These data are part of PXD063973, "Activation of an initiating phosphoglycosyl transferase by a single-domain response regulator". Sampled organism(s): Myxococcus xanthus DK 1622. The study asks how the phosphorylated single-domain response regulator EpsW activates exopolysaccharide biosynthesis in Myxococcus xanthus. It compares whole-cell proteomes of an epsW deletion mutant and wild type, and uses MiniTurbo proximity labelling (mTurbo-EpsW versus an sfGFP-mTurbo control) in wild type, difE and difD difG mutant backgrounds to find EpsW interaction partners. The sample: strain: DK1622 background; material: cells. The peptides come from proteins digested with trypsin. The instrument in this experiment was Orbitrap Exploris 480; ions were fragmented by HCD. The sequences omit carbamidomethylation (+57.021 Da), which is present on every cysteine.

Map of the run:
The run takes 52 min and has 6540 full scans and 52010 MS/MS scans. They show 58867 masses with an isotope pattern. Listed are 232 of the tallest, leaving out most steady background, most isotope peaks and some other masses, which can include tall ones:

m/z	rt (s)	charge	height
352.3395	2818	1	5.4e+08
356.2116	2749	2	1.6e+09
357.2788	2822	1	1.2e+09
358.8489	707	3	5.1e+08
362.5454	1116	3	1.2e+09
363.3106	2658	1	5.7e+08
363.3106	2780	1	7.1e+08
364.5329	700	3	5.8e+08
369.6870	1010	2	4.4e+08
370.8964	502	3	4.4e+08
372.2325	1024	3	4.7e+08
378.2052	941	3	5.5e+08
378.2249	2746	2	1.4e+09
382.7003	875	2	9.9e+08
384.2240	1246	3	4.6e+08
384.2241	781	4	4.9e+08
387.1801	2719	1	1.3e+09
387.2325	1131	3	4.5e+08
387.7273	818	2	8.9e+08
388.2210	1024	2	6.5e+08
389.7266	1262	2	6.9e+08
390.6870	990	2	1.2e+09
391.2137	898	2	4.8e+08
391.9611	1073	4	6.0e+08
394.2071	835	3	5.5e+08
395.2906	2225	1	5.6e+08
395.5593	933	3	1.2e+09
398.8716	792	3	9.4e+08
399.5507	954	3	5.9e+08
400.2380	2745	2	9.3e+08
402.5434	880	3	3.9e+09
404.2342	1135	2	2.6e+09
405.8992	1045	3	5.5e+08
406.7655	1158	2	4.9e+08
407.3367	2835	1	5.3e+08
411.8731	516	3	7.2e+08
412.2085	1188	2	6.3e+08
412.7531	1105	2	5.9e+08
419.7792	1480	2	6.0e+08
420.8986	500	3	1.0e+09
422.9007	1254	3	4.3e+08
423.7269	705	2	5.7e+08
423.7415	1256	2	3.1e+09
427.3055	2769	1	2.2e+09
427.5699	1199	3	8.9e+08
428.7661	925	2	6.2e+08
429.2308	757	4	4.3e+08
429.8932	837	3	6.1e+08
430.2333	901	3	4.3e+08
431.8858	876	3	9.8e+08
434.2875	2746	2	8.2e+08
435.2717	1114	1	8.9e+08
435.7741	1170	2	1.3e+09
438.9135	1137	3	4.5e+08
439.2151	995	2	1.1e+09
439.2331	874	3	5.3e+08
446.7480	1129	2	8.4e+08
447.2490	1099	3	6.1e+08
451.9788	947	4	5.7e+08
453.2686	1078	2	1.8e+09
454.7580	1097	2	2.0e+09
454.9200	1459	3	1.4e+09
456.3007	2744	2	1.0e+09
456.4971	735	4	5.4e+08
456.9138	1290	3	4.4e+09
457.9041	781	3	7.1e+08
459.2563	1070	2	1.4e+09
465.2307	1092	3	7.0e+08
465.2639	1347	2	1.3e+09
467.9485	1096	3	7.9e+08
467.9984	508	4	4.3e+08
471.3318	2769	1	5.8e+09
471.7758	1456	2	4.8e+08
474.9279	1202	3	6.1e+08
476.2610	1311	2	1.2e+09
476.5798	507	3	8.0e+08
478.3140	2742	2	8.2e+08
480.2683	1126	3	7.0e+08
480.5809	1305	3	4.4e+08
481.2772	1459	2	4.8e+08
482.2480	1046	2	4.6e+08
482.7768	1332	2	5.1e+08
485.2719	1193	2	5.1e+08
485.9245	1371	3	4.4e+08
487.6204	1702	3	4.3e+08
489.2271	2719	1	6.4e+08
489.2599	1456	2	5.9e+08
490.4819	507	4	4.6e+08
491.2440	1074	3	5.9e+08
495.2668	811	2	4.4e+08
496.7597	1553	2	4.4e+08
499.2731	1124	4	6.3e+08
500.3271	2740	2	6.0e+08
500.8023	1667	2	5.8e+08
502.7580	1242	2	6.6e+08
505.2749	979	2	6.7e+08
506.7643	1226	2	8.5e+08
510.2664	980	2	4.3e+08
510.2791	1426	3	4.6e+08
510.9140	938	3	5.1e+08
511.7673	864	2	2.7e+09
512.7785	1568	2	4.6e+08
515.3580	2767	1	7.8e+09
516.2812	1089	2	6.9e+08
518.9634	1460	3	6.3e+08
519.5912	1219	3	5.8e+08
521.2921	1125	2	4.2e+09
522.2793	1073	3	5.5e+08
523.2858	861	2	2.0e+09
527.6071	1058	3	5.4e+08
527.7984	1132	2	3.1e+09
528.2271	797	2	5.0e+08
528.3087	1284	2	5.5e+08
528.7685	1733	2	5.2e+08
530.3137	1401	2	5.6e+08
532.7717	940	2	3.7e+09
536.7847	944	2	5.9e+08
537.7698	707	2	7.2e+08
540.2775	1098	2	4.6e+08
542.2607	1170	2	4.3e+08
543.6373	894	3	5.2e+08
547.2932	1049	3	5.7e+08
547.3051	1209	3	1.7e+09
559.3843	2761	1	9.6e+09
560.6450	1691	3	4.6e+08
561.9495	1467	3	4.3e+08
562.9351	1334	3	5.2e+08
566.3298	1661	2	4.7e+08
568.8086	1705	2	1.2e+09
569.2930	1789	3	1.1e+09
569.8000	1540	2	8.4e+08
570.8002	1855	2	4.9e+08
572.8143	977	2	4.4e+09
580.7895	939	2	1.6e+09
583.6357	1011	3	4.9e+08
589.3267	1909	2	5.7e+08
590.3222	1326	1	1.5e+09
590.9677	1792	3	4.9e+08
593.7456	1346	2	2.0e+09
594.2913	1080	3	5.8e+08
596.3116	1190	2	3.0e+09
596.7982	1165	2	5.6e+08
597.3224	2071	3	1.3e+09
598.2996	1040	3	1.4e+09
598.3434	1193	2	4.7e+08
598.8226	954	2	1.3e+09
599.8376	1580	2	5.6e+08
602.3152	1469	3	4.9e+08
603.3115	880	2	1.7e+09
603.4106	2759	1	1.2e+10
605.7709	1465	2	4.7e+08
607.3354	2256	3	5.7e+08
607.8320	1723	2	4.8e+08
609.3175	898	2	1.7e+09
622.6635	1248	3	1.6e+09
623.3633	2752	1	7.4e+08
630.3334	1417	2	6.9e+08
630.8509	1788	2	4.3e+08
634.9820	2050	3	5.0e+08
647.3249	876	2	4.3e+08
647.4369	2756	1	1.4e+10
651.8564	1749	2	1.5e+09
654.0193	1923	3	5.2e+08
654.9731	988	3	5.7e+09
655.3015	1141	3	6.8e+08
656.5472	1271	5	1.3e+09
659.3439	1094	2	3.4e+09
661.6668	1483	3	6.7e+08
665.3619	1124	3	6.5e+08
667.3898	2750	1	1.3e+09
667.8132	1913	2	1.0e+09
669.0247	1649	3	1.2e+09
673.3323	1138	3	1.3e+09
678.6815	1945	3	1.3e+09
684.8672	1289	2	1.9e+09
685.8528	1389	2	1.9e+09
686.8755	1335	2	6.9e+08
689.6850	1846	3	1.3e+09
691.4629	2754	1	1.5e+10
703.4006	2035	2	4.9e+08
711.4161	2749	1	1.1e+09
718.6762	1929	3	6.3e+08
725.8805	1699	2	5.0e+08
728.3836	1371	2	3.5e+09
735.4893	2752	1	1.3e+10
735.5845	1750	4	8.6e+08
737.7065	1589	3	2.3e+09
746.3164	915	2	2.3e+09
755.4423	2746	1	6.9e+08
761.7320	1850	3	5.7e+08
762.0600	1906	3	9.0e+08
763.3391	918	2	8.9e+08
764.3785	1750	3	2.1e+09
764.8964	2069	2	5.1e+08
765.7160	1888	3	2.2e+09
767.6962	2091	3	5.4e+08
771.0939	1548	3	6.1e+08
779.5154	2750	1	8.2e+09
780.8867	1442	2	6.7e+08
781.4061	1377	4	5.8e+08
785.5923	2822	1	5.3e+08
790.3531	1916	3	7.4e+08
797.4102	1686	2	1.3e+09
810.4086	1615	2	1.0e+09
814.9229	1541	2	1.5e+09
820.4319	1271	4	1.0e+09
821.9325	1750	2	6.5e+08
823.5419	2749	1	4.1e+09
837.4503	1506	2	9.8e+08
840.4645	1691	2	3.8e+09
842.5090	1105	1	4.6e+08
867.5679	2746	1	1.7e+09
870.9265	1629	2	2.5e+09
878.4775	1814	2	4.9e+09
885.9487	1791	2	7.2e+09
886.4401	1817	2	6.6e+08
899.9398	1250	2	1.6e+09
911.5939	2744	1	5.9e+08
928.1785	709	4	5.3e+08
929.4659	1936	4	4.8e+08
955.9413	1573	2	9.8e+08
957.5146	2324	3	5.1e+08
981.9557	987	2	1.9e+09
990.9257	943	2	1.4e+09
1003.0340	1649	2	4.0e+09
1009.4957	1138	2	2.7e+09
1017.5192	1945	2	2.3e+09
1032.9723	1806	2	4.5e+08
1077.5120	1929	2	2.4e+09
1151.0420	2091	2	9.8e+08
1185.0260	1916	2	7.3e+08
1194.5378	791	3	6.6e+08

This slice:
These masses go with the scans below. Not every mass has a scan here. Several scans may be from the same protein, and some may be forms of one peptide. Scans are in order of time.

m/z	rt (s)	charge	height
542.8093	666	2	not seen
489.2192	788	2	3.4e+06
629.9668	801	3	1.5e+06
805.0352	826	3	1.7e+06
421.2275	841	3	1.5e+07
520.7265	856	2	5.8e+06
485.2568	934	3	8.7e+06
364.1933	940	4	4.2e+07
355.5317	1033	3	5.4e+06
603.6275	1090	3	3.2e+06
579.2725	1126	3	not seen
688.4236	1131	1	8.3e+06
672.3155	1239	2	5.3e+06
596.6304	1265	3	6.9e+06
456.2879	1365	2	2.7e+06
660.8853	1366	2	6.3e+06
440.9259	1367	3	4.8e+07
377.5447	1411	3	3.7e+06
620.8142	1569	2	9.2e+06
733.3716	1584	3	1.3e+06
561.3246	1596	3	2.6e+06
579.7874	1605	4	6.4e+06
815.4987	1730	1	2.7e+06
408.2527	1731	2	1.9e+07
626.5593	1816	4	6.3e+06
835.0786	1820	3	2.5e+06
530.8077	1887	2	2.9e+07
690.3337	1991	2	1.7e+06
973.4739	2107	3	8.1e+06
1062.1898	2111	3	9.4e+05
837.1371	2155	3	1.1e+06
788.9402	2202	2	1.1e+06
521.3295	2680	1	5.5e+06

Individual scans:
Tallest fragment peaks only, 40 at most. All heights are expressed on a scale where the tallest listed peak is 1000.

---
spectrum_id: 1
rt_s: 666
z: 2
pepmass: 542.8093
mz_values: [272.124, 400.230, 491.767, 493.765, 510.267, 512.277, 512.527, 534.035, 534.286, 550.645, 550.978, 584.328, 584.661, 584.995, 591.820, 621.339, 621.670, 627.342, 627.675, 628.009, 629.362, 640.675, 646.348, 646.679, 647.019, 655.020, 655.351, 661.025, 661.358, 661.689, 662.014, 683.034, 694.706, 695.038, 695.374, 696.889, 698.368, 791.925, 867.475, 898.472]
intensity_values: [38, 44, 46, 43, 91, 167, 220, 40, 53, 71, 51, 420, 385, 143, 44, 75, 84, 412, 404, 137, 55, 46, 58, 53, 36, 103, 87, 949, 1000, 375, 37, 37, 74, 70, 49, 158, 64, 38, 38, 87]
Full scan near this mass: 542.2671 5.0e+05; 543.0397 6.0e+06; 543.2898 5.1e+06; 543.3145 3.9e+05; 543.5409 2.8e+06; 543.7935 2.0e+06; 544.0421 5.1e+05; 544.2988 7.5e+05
Candidates, best first: unidentified

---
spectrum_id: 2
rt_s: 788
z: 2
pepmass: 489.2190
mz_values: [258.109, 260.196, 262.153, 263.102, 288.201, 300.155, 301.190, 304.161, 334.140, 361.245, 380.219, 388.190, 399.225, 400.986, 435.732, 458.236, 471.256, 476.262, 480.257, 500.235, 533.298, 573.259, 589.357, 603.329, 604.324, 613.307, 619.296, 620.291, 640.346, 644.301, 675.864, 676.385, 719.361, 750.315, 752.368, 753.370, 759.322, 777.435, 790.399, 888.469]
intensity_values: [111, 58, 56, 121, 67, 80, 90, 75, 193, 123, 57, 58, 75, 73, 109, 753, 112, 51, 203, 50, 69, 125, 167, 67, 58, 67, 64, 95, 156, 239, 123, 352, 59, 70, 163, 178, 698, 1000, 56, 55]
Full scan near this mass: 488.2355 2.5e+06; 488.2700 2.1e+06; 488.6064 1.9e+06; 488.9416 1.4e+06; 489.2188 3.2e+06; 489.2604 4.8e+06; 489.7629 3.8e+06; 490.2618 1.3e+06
Candidates, best first: {"AFDADPDAR": "very strong"}
Protein: Enoyl-CoA hydratase/isomerase family protein (MXAN_2034, Q1DAR0)
Annotation: 458.236 y4; 759.322 y7; 644.301 y6; 334.140 b3; 573.259 y5

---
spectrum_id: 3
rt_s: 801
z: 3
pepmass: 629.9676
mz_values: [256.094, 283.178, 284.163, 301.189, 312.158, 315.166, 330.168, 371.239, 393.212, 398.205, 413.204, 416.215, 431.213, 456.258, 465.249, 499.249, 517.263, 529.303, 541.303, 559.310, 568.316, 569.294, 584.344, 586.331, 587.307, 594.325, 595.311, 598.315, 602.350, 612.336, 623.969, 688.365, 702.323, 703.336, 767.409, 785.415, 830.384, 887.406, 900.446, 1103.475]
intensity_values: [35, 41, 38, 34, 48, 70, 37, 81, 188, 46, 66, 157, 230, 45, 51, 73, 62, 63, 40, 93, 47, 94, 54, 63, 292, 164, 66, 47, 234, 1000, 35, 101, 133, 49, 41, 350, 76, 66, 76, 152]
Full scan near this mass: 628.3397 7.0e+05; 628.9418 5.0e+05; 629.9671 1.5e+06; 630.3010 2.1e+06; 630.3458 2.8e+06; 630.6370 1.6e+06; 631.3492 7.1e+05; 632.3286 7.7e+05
Candidates, best first: {"VRAEMDQGTDPTSEPVR": "very strong"}
Protein: Albicidin resistance domain protein (MXAN_6741, Q1CXL5)
Annotation: 785.415 y7; 393.212 y7++; 1103.475 b10; 702.323 b6; 688.365 y6; 569.294 b5-H2O; 371.239 y3; 830.384 b7; 900.446 y8; 413.204 SEPV internal; 887.406 b8; 456.258 b4; 767.409 y7-H2O; 623.969 precursor-H2O+++

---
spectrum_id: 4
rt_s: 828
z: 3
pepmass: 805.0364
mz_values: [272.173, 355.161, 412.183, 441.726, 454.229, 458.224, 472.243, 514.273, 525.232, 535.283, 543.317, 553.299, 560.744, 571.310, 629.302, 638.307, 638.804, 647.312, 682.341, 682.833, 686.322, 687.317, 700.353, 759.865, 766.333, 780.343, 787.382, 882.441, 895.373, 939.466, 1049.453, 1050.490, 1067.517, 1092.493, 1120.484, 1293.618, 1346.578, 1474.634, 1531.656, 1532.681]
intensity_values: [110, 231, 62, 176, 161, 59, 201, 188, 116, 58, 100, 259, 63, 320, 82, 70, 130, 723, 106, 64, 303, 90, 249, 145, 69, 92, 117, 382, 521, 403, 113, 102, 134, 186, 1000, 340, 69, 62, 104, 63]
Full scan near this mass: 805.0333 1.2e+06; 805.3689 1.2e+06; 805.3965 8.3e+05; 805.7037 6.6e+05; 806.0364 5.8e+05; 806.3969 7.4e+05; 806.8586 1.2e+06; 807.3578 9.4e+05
Candidates, best first: {"RTYACQDPGAPEQGPVGDAGNPR": "very strong"}
Protein: Uncharacterized protein (MXAN_3360, Q1D716)
Annotation: 1120.484 b10; 647.312 y13++; 895.373 b7; 939.466 y10; 882.441 y9; 1293.618 y13; 686.322 y7; 355.161 PEQ internal; 514.273 y5; 1092.493 a10; 441.726 y9++; 759.865 y16++; 1067.517 y11; 638.804 y13-NH3++; 525.232 b9++; 1049.453 b9; 272.173 y2; 1531.656 b14; 1050.490 y11-NH3; 780.343 b6; 629.302 y6; 638.307 y13-H2O++; 1346.578 b12; 766.333 b14++; 682.833 y14++; 560.744 b10++; 412.183 PEQG internal; 1474.634 b13

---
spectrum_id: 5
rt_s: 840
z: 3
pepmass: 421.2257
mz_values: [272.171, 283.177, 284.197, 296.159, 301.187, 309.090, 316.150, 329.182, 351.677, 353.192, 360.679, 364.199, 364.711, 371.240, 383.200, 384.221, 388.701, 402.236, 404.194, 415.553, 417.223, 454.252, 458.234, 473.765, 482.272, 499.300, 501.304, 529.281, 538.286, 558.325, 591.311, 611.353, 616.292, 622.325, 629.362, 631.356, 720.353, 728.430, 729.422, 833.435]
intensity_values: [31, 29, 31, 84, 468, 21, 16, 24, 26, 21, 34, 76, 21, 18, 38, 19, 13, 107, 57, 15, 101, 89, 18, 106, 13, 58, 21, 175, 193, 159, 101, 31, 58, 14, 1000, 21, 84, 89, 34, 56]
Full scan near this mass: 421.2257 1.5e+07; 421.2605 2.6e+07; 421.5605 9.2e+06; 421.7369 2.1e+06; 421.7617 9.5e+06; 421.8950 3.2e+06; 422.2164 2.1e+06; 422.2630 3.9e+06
Candidates, best first: {"SVELLEHAHAR": "very strong"}
Protein: Conserved domain protein (MXAN_4194, Q1D4Q4)
Annotation: 538.286 y9++; 529.281 y9-H2O++; 473.765 y8++; 417.223 y7++; 591.311 y5; 454.252 y4; 296.159 y5++; 720.353 y6; 833.435 y7; 360.679 y6++; 351.677 y6-H2O++; 316.150 b3; 415.553 precursor-NH3+++
Likely interfering peptide: LVAGVTPGK, 2+, precursor 421.26. Ions: 284.197 b3; 301.187 y3; 402.236 y4; 501.304 y5; 558.325 y6; 629.362 y7; 728.430 y8

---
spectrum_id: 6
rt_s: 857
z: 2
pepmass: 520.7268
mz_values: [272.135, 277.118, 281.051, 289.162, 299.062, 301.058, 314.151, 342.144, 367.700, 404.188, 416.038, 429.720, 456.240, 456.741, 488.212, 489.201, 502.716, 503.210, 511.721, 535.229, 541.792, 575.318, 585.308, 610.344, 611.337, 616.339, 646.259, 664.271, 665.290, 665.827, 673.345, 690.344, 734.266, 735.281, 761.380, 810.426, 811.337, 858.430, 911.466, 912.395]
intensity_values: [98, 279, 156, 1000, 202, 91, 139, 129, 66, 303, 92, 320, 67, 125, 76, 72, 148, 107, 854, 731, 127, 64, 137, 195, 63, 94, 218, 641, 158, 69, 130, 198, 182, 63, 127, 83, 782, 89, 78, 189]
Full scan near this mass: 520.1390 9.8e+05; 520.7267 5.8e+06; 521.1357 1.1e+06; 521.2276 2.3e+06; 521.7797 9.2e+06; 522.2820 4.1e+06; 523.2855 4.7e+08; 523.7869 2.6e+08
Candidates, best first: {"QTFEMDNR": "very strong"}
Protein: ATPase AAA-type core domain-containing protein (MXAN_2986, Q1D828)
Annotation: 289.162 y2; 511.721 precursor-H2O++; 811.337 y6; 535.229 y4; 664.271 y5; 404.188 y3; 277.118 FE internal; 646.259 y5-H2O; 912.395 y7; 272.135 y2-NH3; 488.212 b4-H2O; 489.201 b4-NH3

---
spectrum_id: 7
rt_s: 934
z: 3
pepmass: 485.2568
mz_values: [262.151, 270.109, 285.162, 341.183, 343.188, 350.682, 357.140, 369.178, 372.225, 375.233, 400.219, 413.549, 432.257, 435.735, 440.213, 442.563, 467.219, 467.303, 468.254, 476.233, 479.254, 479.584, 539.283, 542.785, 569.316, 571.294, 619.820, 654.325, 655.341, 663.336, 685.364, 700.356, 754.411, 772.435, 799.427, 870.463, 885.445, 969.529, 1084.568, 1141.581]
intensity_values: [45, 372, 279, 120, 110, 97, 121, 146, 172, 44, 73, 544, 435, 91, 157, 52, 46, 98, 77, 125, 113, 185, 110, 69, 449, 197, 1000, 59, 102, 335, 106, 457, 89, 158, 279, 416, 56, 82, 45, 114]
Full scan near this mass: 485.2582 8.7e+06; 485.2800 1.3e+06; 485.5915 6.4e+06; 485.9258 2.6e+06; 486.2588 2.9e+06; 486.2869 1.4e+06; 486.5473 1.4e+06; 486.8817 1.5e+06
Candidates, best first: {"KSPGDVAVMHGLSR": "very strong"}
Protein: Conserved domain protein (MXAN_4194, Q1D4Q4)
Annotation: 619.820 y12++; 413.549 y12+++; 700.356 y6; 569.316 y5; 432.257 y4; 870.463 y8; 270.109 PGD internal; 663.336 y13++; 285.162 y5++; 799.427 y7; 571.294 y11++; 479.584 precursor-NH3+++; 440.213 PGDVA internal; 369.178 PGDV internal; 357.140 SPGD internal; 1141.581 y11; 479.254 precursor-H2O+++; 539.283 PGDVAV internal; 655.341 b7; 350.682 y6++; 435.735 y8++; 754.411 b8; 969.529 y9; 400.219 y7++; 542.785 y10++; 654.325 y13-H2O++; 885.445 b9; 442.563 y13+++; 262.151 y2; 1084.568 y10; 375.233 y3

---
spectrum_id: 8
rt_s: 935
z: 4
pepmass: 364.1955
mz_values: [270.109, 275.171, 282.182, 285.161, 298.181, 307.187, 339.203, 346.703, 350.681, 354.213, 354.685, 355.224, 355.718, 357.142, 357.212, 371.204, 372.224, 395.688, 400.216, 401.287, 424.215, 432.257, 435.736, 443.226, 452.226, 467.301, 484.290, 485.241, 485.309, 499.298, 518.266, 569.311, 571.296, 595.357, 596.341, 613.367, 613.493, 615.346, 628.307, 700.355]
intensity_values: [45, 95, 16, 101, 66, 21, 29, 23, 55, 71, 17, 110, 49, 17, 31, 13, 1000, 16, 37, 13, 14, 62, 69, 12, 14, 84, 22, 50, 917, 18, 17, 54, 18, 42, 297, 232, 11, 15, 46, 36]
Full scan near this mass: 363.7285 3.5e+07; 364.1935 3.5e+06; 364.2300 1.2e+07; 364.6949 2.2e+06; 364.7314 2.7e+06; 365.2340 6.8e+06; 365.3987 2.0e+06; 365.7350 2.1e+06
Same neutral mass as scan 7, at another charge and at about the same time. Shared peaks include scan 7's y4, y5, y5++, y6, y6++, y7++, y8++ and y11++.
Candidates, best first: {"KSPGDVAVMHGLSR": "strong"}
Protein: Conserved domain protein (MXAN_4194, Q1D4Q4)
Annotation: 285.161 y5++; 435.736 y8++; 432.257 y4; 350.681 y6++; 569.311 y5; 485.241 b5; 400.216 y7++; 700.355 y6; 571.296 y11++; 443.226 b9++
Likely interfering peptide: LQIPAGK, 2+, precursor 363.73. Ions: 275.171 y3; 372.224 y4; 485.309 y5; 613.367 y6

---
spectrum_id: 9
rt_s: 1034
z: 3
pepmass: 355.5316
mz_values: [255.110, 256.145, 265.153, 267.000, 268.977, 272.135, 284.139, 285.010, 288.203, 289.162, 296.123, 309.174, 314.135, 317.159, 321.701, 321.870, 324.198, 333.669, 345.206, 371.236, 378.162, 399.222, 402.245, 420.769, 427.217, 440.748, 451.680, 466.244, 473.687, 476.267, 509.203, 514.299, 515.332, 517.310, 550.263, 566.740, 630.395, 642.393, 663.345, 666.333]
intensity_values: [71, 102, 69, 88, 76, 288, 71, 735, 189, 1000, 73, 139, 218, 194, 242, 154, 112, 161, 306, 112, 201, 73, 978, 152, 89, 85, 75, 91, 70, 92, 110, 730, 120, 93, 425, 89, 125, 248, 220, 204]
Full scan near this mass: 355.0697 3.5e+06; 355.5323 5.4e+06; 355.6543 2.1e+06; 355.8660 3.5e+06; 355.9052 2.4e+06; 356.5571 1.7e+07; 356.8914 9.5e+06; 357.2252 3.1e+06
Candidates, best first: {"VHPTDLLNR": "strong"}
Protein: ATPase AAA-type core domain-containing protein (MXAN_2986, Q1D828)
Annotation: 289.162 y2; 402.245 y3; 550.263 b5; 272.135 y2-NH3; 663.345 b6; 314.135 PTD internal; 515.332 y4; 427.217 PTDL internal; 296.123 PTD-H2O internal

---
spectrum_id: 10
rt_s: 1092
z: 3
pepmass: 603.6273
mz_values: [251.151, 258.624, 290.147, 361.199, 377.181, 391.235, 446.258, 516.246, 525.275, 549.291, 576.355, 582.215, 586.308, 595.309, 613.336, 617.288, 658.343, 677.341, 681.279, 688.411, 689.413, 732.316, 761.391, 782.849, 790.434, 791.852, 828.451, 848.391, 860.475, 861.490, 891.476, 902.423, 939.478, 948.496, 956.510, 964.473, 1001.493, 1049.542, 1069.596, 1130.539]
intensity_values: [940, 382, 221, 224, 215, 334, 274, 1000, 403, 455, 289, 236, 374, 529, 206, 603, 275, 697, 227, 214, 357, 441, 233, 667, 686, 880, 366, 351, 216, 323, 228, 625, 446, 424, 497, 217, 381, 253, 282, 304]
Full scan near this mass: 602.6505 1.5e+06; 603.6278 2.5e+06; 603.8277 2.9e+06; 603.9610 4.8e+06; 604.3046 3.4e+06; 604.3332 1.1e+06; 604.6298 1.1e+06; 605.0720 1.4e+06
Candidates, best first: {"LIEEGHEVGLDTPEDR": "very strong"}
Protein: Uncharacterized protein (MXAN_3360, Q1D716)
Annotation: 516.246 y4; 791.852 y14++; 782.849 y14-H2O++; 902.423 y8; 617.288 y5; 732.316 y6; 258.624 y4++; 1001.493 y9; 848.391 y15++; 1130.539 y10; 290.147 y2; 964.473 b9
Likely interfering peptide: HLQGLPDVAEK, 2+, precursor 603.83. Ions: 251.151 b2; 446.258 y4; 658.343 y6; 761.391 b7; 828.451 y8; 956.510 y9; 1069.596 y10

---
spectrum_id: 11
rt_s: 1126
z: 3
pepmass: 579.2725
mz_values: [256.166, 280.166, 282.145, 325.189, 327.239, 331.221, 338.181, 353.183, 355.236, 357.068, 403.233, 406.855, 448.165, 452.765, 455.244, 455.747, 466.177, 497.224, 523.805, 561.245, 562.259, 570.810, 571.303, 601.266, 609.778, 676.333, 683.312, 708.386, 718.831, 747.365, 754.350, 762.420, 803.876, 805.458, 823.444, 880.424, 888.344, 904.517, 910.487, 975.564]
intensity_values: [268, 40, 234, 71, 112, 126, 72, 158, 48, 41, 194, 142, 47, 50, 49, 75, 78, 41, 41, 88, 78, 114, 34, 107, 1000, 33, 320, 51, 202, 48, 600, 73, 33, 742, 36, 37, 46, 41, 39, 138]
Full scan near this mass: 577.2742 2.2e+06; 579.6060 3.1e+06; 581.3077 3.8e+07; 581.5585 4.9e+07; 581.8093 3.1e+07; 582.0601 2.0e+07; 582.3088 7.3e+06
Candidates, best first: {"EVAAFPQACMNADRR": "very strong"}
Protein: Enoyl-CoA hydratase/isomerase family protein (MXAN_2034, Q1DAR0)
Annotation: 609.778 y10++; 754.350 y13++; 683.312 y11++; 282.145 b3-H2O; 718.831 y12++; 353.183 b4-H2O; 331.221 y2; 601.266 y10-NH3++; 497.224 y8++

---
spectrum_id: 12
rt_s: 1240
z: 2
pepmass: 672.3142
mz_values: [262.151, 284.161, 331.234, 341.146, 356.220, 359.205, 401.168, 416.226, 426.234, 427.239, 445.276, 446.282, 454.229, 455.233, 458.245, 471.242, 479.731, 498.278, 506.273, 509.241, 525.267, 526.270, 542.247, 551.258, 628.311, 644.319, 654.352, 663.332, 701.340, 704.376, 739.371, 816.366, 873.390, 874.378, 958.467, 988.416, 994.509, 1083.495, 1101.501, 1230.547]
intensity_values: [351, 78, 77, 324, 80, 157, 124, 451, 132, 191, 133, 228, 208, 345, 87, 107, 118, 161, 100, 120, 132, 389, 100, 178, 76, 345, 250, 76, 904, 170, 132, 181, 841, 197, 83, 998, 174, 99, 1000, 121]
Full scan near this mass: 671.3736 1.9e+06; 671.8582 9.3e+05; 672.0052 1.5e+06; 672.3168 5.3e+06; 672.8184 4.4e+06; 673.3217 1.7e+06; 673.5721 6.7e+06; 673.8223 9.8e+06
Candidates, best first: {"LELDGDGPMGPSR": "very strong"}
Protein: Enoyl-CoA hydratase/isomerase family protein (MXAN_2034, Q1DAR0)
Annotation: 1101.501 y11; 988.416 y10; 701.340 y7; 873.390 y9; 416.226 y4; 262.151 y2; 644.319 y6; 816.366 y8; 551.258 y11++; 359.205 y3; 401.168 LDGD internal; 1230.547 y12; 471.242 b4; 542.247 y11-H2O++; 1083.495 y11-H2O; 356.220 b3

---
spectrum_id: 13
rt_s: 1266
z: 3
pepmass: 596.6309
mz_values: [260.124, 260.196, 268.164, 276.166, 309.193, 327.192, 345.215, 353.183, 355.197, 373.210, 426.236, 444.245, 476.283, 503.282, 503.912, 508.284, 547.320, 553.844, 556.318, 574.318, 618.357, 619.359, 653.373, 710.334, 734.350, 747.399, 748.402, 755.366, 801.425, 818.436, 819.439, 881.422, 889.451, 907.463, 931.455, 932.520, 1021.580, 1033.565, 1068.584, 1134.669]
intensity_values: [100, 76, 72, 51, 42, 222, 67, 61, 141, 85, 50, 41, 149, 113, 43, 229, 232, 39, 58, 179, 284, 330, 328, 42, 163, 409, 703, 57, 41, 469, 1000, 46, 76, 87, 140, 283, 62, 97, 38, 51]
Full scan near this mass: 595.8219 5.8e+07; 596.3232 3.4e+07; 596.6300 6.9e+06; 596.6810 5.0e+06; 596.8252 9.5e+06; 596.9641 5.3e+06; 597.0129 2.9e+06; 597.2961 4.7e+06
Candidates, best first: {"VGVLHGEGGTFCAGADLK": "strong"}
Protein: Enoyl-CoA hydratase/isomerase family protein (MXAN_2034, Q1DAR0)
Annotation: 574.318 y6; 734.350 y7; 503.282 y5; 907.463 b10; 889.451 b10-H2O; 260.196 y2; 881.422 y8
Likely interfering peptide: ASTLAEAASLTR, 2+, precursor 595.82. Ions: 260.124 b3; 276.166 y2; 373.210 b4; 444.245 b5; 476.283 y4; 547.320 y5; 618.357 y6; 747.399 y7; 818.436 y8

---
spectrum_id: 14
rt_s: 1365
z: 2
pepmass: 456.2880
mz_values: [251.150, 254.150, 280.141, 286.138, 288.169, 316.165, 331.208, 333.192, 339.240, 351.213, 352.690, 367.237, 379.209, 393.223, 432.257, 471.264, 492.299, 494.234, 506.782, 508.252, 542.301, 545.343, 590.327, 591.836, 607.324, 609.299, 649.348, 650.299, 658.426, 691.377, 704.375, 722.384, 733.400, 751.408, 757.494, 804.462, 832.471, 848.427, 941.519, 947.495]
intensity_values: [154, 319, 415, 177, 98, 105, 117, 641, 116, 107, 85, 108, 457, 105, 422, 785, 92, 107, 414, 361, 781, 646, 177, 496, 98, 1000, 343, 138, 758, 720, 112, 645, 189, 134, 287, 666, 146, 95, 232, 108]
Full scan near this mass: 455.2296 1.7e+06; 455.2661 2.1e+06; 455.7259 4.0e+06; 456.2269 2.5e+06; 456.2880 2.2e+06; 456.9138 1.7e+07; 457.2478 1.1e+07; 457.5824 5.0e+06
Candidates, best first: {"GPVLLTGVR": "very strong"}
Protein: Uncharacterized protein (MXAN_3360, Q1D716)
Annotation: 658.426 y6; 545.343 y5; 432.257 y4; 254.150 b3; 757.494 y7; 331.208 y3; 339.240 a4; 367.237 b4
Likely interfering peptide: ADVAAHITGTVWK, 3+, precursor 456.91. Ions: 286.138 b3; 333.192 y2; 590.327 y5; 691.377 y6; 804.462 y7; 941.519 y8

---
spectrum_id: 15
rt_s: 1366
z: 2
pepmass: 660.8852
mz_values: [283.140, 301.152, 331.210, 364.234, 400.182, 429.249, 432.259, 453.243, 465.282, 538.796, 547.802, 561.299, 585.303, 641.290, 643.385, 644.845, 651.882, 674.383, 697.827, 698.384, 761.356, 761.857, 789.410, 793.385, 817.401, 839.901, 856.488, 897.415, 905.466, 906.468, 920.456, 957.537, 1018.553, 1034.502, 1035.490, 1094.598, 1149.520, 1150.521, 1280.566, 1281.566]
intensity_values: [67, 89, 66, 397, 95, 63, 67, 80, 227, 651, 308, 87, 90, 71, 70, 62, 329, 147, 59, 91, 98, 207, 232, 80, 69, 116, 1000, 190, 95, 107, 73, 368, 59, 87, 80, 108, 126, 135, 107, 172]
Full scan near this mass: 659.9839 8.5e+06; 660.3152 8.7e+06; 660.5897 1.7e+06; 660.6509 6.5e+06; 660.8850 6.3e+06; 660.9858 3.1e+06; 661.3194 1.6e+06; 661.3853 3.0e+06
Candidates, best first: {"LIHTPVSLEVGR": "strong"}
Protein: ATPase AAA-type core domain-containing protein (MXAN_2986, Q1D828)
Annotation: 856.488 y8; 538.796 y10-H2O++; 364.234 b3; 957.537 y9; 651.882 precursor-H2O++; 547.802 y10++; 465.282 b4; 1094.598 y10; 331.210 y3
Likely interfering peptide: GKDGVGAIMDNMDLEREK, 3+, precursor 659.98. Ions: 301.152 b3; 432.259 y3; 561.299 y4; 585.303 b7; 674.383 y5; 698.384 b8; 789.410 y6; 920.456 y7; 1149.520 y9; 1280.566 y10

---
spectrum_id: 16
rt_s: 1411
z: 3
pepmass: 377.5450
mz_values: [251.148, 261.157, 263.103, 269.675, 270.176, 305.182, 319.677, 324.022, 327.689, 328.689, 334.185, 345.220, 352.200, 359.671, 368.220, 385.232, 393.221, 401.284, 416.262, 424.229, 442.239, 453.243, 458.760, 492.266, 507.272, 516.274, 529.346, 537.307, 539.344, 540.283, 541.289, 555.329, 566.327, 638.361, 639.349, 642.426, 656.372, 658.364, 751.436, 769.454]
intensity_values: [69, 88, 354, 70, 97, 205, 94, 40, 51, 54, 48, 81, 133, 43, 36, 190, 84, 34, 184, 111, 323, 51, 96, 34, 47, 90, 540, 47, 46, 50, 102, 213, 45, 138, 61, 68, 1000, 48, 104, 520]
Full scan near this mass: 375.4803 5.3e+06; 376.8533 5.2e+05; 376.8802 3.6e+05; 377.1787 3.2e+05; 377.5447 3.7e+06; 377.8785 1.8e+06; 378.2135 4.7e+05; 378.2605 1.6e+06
Candidates, best first: {"VDFLTLHTGK": "very strong"}
Protein: ATPase AAA-type core domain-containing protein (MXAN_2986, Q1D828)
Annotation: 656.372 y6; 769.454 y7; 263.103 DF internal; 442.239 y4; 555.329 y5; 305.182 y3; 385.232 y7++; 638.361 y6-H2O; 352.200 TLH internal; 424.229 y4-H2O; 751.436 y7-H2O; 458.760 y8++; 516.274 y9++; 261.157 FL internal; 251.148 LH internal; 639.349 y6-NH3; 328.689 y6++; 453.243 TLHT internal; 334.185 TLH-H2O internal; 537.307 y5-H2O; 507.272 y9-H2O++

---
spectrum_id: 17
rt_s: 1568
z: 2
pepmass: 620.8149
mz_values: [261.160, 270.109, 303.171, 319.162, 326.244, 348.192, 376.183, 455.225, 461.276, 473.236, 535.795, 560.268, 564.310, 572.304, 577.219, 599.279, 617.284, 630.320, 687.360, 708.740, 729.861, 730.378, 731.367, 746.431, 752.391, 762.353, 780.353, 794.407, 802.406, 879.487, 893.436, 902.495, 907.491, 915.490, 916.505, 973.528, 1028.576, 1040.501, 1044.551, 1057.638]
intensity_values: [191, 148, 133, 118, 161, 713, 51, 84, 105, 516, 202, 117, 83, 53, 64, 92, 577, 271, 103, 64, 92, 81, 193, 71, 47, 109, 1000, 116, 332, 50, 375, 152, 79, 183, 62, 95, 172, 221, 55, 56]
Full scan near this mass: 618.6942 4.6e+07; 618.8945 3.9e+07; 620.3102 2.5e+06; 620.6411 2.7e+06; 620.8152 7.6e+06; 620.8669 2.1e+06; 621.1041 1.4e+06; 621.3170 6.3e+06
Candidates, best first: {"SLFLYGSPGN[Deamidated]GK": "strong"}
Protein: ATPase AAA-type core domain-containing protein (MXAN_2986, Q1D828)
Annotation: 780.353 y8; 348.192 b3; 617.284 y7; 473.236 y5; 893.436 y9; 1040.501 y10; 261.160 LF internal; 270.109 PGN[Deamidated] internal; 319.162 y3; 560.268 y6; 461.276 b4; 599.279 y7-H2O; 376.183 y4

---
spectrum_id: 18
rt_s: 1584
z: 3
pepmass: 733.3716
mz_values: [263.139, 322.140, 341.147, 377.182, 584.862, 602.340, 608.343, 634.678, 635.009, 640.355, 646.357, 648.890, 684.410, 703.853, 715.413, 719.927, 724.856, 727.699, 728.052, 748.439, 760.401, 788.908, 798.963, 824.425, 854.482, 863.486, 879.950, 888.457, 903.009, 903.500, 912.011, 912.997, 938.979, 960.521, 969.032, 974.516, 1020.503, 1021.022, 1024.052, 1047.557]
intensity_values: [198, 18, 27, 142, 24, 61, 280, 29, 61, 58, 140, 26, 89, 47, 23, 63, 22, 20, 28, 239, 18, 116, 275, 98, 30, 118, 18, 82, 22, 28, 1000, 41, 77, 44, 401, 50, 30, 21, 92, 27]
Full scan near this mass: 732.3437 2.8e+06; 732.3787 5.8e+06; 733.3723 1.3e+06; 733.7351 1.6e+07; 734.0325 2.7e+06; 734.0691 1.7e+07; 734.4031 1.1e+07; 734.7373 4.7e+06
Candidates, best first: {"SAYTQAGLGTEEALRQEFAR": "strong"}
Protein: Enoyl-CoA hydratase/isomerase family protein (MXAN_2034, Q1DAR0)
Annotation: 788.908 y14++; 824.425 y15++; 888.457 y16++; 938.979 y17++; 703.853 y12++; 1020.503 y18++; 760.401 y13++; 322.140 b3; 879.950 y16-NH3++

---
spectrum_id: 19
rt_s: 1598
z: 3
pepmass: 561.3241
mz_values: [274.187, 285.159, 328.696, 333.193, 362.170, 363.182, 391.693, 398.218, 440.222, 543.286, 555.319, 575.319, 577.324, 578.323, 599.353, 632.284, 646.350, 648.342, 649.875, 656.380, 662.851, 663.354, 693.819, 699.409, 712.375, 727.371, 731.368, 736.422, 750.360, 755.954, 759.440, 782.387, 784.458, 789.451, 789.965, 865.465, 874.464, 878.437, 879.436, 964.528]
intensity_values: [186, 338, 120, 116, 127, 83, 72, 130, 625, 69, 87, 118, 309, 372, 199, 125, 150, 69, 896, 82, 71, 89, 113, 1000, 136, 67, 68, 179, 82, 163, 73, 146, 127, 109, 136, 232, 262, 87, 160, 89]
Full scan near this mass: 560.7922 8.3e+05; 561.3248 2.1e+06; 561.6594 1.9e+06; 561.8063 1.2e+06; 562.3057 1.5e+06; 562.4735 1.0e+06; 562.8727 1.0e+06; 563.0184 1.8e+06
Candidates, best first: {"NGLVTTVILDRPEVR": "very strong"}
Protein: Enoyl-CoA hydratase/isomerase family protein (MXAN_2034, Q1DAR0)
Annotation: 699.409 y12++; 649.875 y11++; 285.159 b3; 599.353 y10++; 274.187 y2; 755.954 y13++; 784.458 y14++; 328.696 y5++; 555.319 precursor-H2O+++; 656.380 y5

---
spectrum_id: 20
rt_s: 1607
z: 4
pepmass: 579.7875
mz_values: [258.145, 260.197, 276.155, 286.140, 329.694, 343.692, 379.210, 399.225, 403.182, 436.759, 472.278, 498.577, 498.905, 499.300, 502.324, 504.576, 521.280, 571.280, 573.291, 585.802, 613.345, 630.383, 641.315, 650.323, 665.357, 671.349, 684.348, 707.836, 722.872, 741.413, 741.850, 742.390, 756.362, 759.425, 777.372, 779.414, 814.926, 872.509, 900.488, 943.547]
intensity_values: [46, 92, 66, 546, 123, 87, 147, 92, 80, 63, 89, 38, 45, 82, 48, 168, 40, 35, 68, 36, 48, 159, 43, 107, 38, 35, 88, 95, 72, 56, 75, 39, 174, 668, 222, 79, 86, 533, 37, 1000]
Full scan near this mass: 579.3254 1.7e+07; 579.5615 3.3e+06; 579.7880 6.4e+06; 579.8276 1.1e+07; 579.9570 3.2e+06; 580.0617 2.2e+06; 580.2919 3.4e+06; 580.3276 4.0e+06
Candidates, best first: {"YKIEVGNPDEEAYREIFSR selected as M+1": "strong"}
Protein: ATPase AAA-type core domain-containing protein (MXAN_2986, Q1D828)
Annotation: 756.362 y12++; 504.576 y12+++; 650.323 y10++; 707.836 y11++; 641.315 y10-H2O++; 521.280 y8++; 585.802 y9++

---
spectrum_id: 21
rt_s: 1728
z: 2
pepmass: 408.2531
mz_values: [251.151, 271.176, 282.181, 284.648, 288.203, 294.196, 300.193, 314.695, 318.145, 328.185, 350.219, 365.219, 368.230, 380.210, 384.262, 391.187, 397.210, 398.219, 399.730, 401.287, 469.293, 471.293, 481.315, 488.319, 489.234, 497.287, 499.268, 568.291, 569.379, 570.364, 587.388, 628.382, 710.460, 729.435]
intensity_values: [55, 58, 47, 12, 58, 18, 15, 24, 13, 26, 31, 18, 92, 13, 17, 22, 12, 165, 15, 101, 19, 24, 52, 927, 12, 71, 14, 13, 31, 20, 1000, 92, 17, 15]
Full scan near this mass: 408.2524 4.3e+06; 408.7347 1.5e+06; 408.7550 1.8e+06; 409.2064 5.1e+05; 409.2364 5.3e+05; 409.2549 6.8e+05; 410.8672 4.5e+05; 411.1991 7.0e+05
Candidates, best first: {"DLVSLIR": "strong"}
Protein: ATPase AAA-type core domain-containing protein (MXAN_2986, Q1D828)
Annotation: 587.388 y5; 488.319 y4; 401.287 y3; 271.176 y2-NH3; 288.203 y2; 569.379 y5-H2O; 328.185 b3; 471.293 y4-NH3; 570.364 y5-NH3; 294.196 y5++; 384.262 y3-NH3; 300.193 a3; 397.210 b4-H2O

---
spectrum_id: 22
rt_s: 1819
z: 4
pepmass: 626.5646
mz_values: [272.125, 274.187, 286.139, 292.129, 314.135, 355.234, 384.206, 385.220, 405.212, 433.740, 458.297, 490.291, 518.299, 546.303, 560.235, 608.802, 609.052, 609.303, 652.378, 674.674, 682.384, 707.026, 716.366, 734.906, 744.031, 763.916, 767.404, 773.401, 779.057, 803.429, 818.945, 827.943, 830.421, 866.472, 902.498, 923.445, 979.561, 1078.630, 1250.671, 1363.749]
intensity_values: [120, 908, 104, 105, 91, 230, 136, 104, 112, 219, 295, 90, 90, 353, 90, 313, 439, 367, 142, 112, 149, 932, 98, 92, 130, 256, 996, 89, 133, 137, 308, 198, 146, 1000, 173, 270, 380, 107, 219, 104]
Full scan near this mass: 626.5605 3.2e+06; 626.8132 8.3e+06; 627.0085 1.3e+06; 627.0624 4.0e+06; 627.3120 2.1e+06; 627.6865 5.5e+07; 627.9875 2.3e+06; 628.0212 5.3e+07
Candidates, best first: {"APSEPGPAHDLAMALLEREEDVR": "strong"}
Protein: Conserved domain protein (MXAN_4194, Q1D4Q4)
Annotation: 707.026 y19+++; 274.187 y2; 609.052 y22++++ 13C; 609.303 y22++++ 13C2; 608.802 y22++++; 830.421 y14++; 779.057 y21+++; 674.674 y18+++; 716.366 y12++; 314.135 PSE internal
Likely interfering peptide: LLQYLGDVIVNGHPTIK, 3+, precursor 627.36. Ions: 355.234 b3; 458.297 y4; 518.299 b4; 652.378 y6; 803.429 b7; 902.498 b8

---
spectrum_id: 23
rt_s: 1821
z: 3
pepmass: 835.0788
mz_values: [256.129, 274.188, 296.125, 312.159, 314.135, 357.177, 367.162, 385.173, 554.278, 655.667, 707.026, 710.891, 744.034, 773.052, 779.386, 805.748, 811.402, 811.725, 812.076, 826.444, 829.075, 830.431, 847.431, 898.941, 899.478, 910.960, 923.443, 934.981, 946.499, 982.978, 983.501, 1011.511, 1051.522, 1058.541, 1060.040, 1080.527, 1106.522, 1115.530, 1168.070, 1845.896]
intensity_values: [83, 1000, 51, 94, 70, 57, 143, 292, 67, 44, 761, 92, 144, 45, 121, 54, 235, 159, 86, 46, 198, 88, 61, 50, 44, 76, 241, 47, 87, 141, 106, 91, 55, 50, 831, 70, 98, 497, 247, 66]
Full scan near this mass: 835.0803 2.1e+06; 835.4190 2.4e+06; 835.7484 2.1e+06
Candidates, best first: {"APSEPGPAHDLAMALLEREEDVR": "strong"}
Protein: Conserved domain protein (MXAN_4194, Q1D4Q4)
Annotation: 274.188 y2; 1060.040 y19++; 1115.530 b21++; 385.173 b4; 1168.070 y21++; 811.402 y22+++; 829.075 precursor-H2O+++; 367.162 b4-H2O; 1106.522 b21-H2O++; 1011.511 y18++; 830.431 y14++; 256.129 b3; 314.135 PSE internal; 357.177 a4; 1051.522 y19-NH3++; 296.125 PSE-H2O internal; 898.941 y15++

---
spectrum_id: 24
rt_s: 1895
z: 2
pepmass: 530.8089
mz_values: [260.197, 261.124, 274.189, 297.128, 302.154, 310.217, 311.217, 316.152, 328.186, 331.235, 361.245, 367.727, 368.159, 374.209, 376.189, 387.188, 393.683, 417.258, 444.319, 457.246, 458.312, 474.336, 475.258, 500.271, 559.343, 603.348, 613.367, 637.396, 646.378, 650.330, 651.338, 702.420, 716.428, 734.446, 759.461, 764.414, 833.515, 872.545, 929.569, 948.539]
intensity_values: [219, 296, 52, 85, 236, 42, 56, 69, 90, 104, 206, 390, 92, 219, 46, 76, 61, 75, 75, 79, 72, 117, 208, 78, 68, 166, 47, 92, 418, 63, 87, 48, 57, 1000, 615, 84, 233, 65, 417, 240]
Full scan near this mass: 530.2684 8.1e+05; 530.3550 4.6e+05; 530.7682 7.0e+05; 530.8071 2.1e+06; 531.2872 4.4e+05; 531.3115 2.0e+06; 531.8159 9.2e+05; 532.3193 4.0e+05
Candidates, best first: {"MGILSDIALK": "very strong"}
Protein: ATPase AAA-type core domain-containing protein (MXAN_2986, Q1D828)
Annotation: 759.461 y7; 646.378 y6; 929.569 y9; 302.154 b3; 260.197 y2; 331.235 y3; 387.188 SDIA internal; 444.319 y4; 316.152 LSD internal; 559.343 y5; 872.545 y8

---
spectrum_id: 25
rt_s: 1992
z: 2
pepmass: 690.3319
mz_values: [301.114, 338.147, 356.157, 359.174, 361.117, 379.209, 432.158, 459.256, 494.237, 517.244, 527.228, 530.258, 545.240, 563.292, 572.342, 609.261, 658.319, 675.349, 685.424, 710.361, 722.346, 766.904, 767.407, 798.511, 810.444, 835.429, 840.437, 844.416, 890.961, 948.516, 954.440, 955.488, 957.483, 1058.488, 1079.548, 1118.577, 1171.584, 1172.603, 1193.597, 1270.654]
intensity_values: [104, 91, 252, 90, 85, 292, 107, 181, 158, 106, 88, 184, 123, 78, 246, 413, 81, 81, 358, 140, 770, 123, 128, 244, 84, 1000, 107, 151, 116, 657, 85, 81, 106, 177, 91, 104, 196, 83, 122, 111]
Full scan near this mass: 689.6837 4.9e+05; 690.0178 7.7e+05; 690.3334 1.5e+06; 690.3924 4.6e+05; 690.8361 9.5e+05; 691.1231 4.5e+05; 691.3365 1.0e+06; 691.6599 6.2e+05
Candidates, best first: {"AN[Deamidated]GGMLLIDDFGR": "very strong"}
Protein: ATPase AAA-type core domain-containing protein (MXAN_2986, Q1D828)
Annotation: 835.429 y7; 722.346 y6; 948.516 y8; 609.261 y5; 379.209 y3; 494.237 y4; 545.240 b6; 1193.597 y11; 432.158 b5; 517.244 a6; 1118.577 y10-H2O; 301.114 b4; 1079.548 y9; 359.174 GGML internal; 527.228 b6-H2O; 361.117 N[Deamidated]GGM internal; 658.319 b7

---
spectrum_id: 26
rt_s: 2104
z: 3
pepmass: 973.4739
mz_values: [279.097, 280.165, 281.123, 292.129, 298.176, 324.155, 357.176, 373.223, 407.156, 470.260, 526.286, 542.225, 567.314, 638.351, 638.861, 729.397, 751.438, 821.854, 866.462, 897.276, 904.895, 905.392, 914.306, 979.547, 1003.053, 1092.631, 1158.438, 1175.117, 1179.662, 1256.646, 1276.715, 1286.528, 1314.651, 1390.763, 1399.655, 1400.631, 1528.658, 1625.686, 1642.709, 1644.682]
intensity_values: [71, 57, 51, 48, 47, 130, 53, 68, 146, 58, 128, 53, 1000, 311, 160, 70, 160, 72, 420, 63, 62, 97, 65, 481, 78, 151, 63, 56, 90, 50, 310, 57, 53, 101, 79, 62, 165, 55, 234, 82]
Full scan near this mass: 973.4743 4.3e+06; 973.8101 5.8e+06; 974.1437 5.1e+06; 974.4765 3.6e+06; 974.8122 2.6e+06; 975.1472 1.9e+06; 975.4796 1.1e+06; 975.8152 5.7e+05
Candidates, best first: {"AGYDYDDNPFKLENPSILDIAPPEPK": "very strong"}
Protein: ATPase AAA-type core domain-containing protein (MXAN_2986, Q1D828)
Annotation: 567.314 y5; 979.547 y9; 866.462 y8; 638.351 y6; 1276.715 y12; 1642.709 b14; 1528.658 b13; 638.861 y12++; 751.438 y7; 1092.631 y10; 407.156 b4; 324.155 PPE internal; 526.286 PSILD internal; 1390.763 y13; 905.392 b16-NH3++; 1179.662 y11; 1003.053 y18++; 821.854 b14++; 279.097 YD internal; 729.397 PFKLEN internal; 373.223 PFK internal; 1158.438 b10; 904.895 b16-H2O++; 470.260 y4; 280.165 PSI-H2O internal; 1286.528 b11; 1625.686 b14-NH3; 357.176 LEN internal; 292.129 b3; 298.176 PSI internal

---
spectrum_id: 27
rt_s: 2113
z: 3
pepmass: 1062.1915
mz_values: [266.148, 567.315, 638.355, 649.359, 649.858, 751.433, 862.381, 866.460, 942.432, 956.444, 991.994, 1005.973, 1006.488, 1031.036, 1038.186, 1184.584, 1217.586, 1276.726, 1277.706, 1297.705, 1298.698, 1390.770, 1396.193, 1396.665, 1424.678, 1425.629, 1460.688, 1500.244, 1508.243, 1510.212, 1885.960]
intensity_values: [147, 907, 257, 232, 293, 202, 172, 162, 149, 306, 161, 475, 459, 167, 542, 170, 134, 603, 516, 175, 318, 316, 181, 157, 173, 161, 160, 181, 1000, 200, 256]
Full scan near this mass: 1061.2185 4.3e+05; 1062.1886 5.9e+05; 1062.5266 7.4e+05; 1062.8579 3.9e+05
Candidates, best first: {"APPAGYDYDDNPFKLENPSILDIAPPEPK selected as M+1": "strong"}
Protein: ATPase AAA-type core domain-containing protein (MXAN_2986, Q1D828)
Annotation: 1508.243 y27++; 567.315 y5; 1276.726 y12; 1038.186 y28+++; 1390.770 y13; 638.355 y6; 751.433 y7; 1510.212 b28-H2O++; 866.460 y8; 266.148 b3

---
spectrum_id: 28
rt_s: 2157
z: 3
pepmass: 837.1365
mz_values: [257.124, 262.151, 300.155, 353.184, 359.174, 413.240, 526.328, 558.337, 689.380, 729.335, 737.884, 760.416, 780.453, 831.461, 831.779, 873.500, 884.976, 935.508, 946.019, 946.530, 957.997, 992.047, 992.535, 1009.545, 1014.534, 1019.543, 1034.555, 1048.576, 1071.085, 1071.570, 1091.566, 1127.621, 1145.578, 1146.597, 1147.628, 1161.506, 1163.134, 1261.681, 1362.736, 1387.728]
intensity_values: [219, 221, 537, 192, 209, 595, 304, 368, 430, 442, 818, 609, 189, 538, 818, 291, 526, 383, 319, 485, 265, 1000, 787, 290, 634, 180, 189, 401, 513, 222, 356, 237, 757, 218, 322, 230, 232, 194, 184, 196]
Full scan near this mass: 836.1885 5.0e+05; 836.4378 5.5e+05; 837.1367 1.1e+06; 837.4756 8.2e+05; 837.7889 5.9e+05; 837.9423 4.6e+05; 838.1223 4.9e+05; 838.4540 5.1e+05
Candidates, best first: {"ALDLILTGRPVSAQEALAMGLVNR selected as M+1": "strong"}
Protein: Enoyl-CoA hydratase/isomerase family protein (MXAN_2034, Q1DAR0)
Annotation: 992.047 y19++; 760.416 y7; 413.240 b4; 300.155 b3; 884.976 y17++; 689.380 y6; 1048.576 y20++; 935.508 y18++; 558.337 y5; 526.328 b5; 873.500 y8

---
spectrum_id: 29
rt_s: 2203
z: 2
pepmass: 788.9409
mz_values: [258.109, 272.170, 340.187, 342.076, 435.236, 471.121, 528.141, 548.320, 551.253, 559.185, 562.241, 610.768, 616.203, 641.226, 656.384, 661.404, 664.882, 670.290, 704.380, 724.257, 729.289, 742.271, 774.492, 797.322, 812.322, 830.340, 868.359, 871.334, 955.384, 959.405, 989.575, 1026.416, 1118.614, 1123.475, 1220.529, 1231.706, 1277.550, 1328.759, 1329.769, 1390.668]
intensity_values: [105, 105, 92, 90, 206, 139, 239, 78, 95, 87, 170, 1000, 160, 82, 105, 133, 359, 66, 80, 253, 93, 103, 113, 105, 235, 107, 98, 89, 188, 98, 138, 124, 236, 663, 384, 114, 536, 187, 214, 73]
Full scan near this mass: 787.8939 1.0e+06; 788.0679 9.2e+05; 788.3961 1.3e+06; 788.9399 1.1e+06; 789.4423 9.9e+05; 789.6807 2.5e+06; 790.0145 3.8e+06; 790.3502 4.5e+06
Candidates, best first: {"TFPLENTLLIYPR": "very strong"}
Protein: Uncharacterized protein (MXAN_3360, Q1D716)
Annotation: 664.882 y11++; 1118.614 y9; 1329.769 y11 13C; 435.236 y3; 1328.759 y11; 989.575 y8; 661.404 y5; 1231.706 y10; 774.492 y6; 272.170 y2; 340.187 PLE internal; 548.320 y4

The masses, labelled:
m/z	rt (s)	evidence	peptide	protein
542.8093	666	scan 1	unknown	-
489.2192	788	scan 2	AFDADPDAR	Enoyl-CoA hydratase/isomerase family protein (Q1DAR0)
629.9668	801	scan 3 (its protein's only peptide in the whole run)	VRAEMDQGTDPTSEPVR	Albicidin resistance domain protein (Q1CXL5) (rests on one peptide)
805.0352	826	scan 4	RTYACQDPGAPEQGPVGDAGNPR	Uncharacterized protein (Q1D716)
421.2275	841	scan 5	SVELLEHAHAR	Conserved domain protein (Q1D4Q4)
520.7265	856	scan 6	QTFEMDNR	ATPase AAA-type core domain-containing protein (Q1D828)
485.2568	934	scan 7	KSPGDVAVMHGLSR	Conserved domain protein (Q1D4Q4)
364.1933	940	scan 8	KSPGDVAVMHGLSR	Conserved domain protein (Q1D4Q4)
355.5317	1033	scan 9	VHPTDLLNR	ATPase AAA-type core domain-containing protein (Q1D828)
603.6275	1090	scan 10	LIEEGHEVGLDTPEDR	Uncharacterized protein (Q1D716)
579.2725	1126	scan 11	EVAAFPQACMNADRR	Enoyl-CoA hydratase/isomerase family protein (Q1DAR0)
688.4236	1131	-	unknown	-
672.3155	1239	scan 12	LELDGDGPMGPSR	Enoyl-CoA hydratase/isomerase family protein (Q1DAR0)
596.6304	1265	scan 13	VGVLHGEGGTFCAGADLK	Enoyl-CoA hydratase/isomerase family protein (Q1DAR0)
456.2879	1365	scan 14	GPVLLTGVR	Uncharacterized protein (Q1D716)
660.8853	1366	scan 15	LIHTPVSLEVGR	ATPase AAA-type core domain-containing protein (Q1D828)
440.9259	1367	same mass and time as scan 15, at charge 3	LIHTPVSLEVGR	ATPase AAA-type core domain-containing protein (Q1D828)
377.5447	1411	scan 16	VDFLTLHTGK	ATPase AAA-type core domain-containing protein (Q1D828)
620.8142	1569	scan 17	SLFLYGSPGN[Deamidated]GK	ATPase AAA-type core domain-containing protein (Q1D828)
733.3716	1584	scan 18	SAYTQAGLGTEEALRQEFAR	Enoyl-CoA hydratase/isomerase family protein (Q1DAR0)
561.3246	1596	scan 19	NGLVTTVILDRPEVR	Enoyl-CoA hydratase/isomerase family protein (Q1DAR0)
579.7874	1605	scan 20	YKIEVGNPDEEAYREIFSR selected as M+1	ATPase AAA-type core domain-containing protein (Q1D828)
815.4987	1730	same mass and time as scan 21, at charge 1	DLVSLIR	ATPase AAA-type core domain-containing protein (Q1D828)
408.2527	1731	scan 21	DLVSLIR	ATPase AAA-type core domain-containing protein (Q1D828)
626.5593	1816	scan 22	APSEPGPAHDLAMALLEREEDVR	Conserved domain protein (Q1D4Q4)
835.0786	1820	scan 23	APSEPGPAHDLAMALLEREEDVR	Conserved domain protein (Q1D4Q4)
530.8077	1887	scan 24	MGILSDIALK	ATPase AAA-type core domain-containing protein (Q1D828)
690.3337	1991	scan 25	AN[Deamidated]GGMLLIDDFGR	ATPase AAA-type core domain-containing protein (Q1D828)
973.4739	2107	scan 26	AGYDYDDNPFKLENPSILDIAPPEPK	ATPase AAA-type core domain-containing protein (Q1D828)
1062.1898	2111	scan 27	APPAGYDYDDNPFKLENPSILDIAPPEPK selected as M+1	ATPase AAA-type core domain-containing protein (Q1D828)
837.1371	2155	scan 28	ALDLILTGRPVSAQEALAMGLVNR selected as M+1	Enoyl-CoA hydratase/isomerase family protein (Q1DAR0)
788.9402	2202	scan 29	TFPLENTLLIYPR	Uncharacterized protein (Q1D716)
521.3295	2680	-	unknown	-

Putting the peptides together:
- Scans 2, 11, 12, 13, 18, 19 and 28: 7 peptides of Enoyl-CoA hydratase/isomerase family protein (MXAN_2034, Q1DAR0). These scans cover residues 8-22, 39-65, 75-87, 152-175 and 192-226 of its 253 residues.
- Scans 4, 10, 14 and 29: 4 peptides of Uncharacterized protein (MXAN_3360, Q1D716). These scans cover residues 143-151, 166-201 and 275-290 of its 322 residues.
- Scans 5, 7, 8, 22 and 23: 3 peptides of Conserved domain protein (MXAN_4194, Q1D4Q4). These scans cover residues 54-67 and 78-111 of its 178 residues.
- Scans 6, 9, 15, 16, 17, 20, 21, 24, 25, 26 and 27: 11 peptides of ATPase AAA-type core domain-containing protein (MXAN_2986, Q1D828). These scans cover residues 2-30, 39-48, 176-187, 221-232, 239-246, 285-297, 300-308, 317-326, 358-376 and 412-418 of its 446 residues.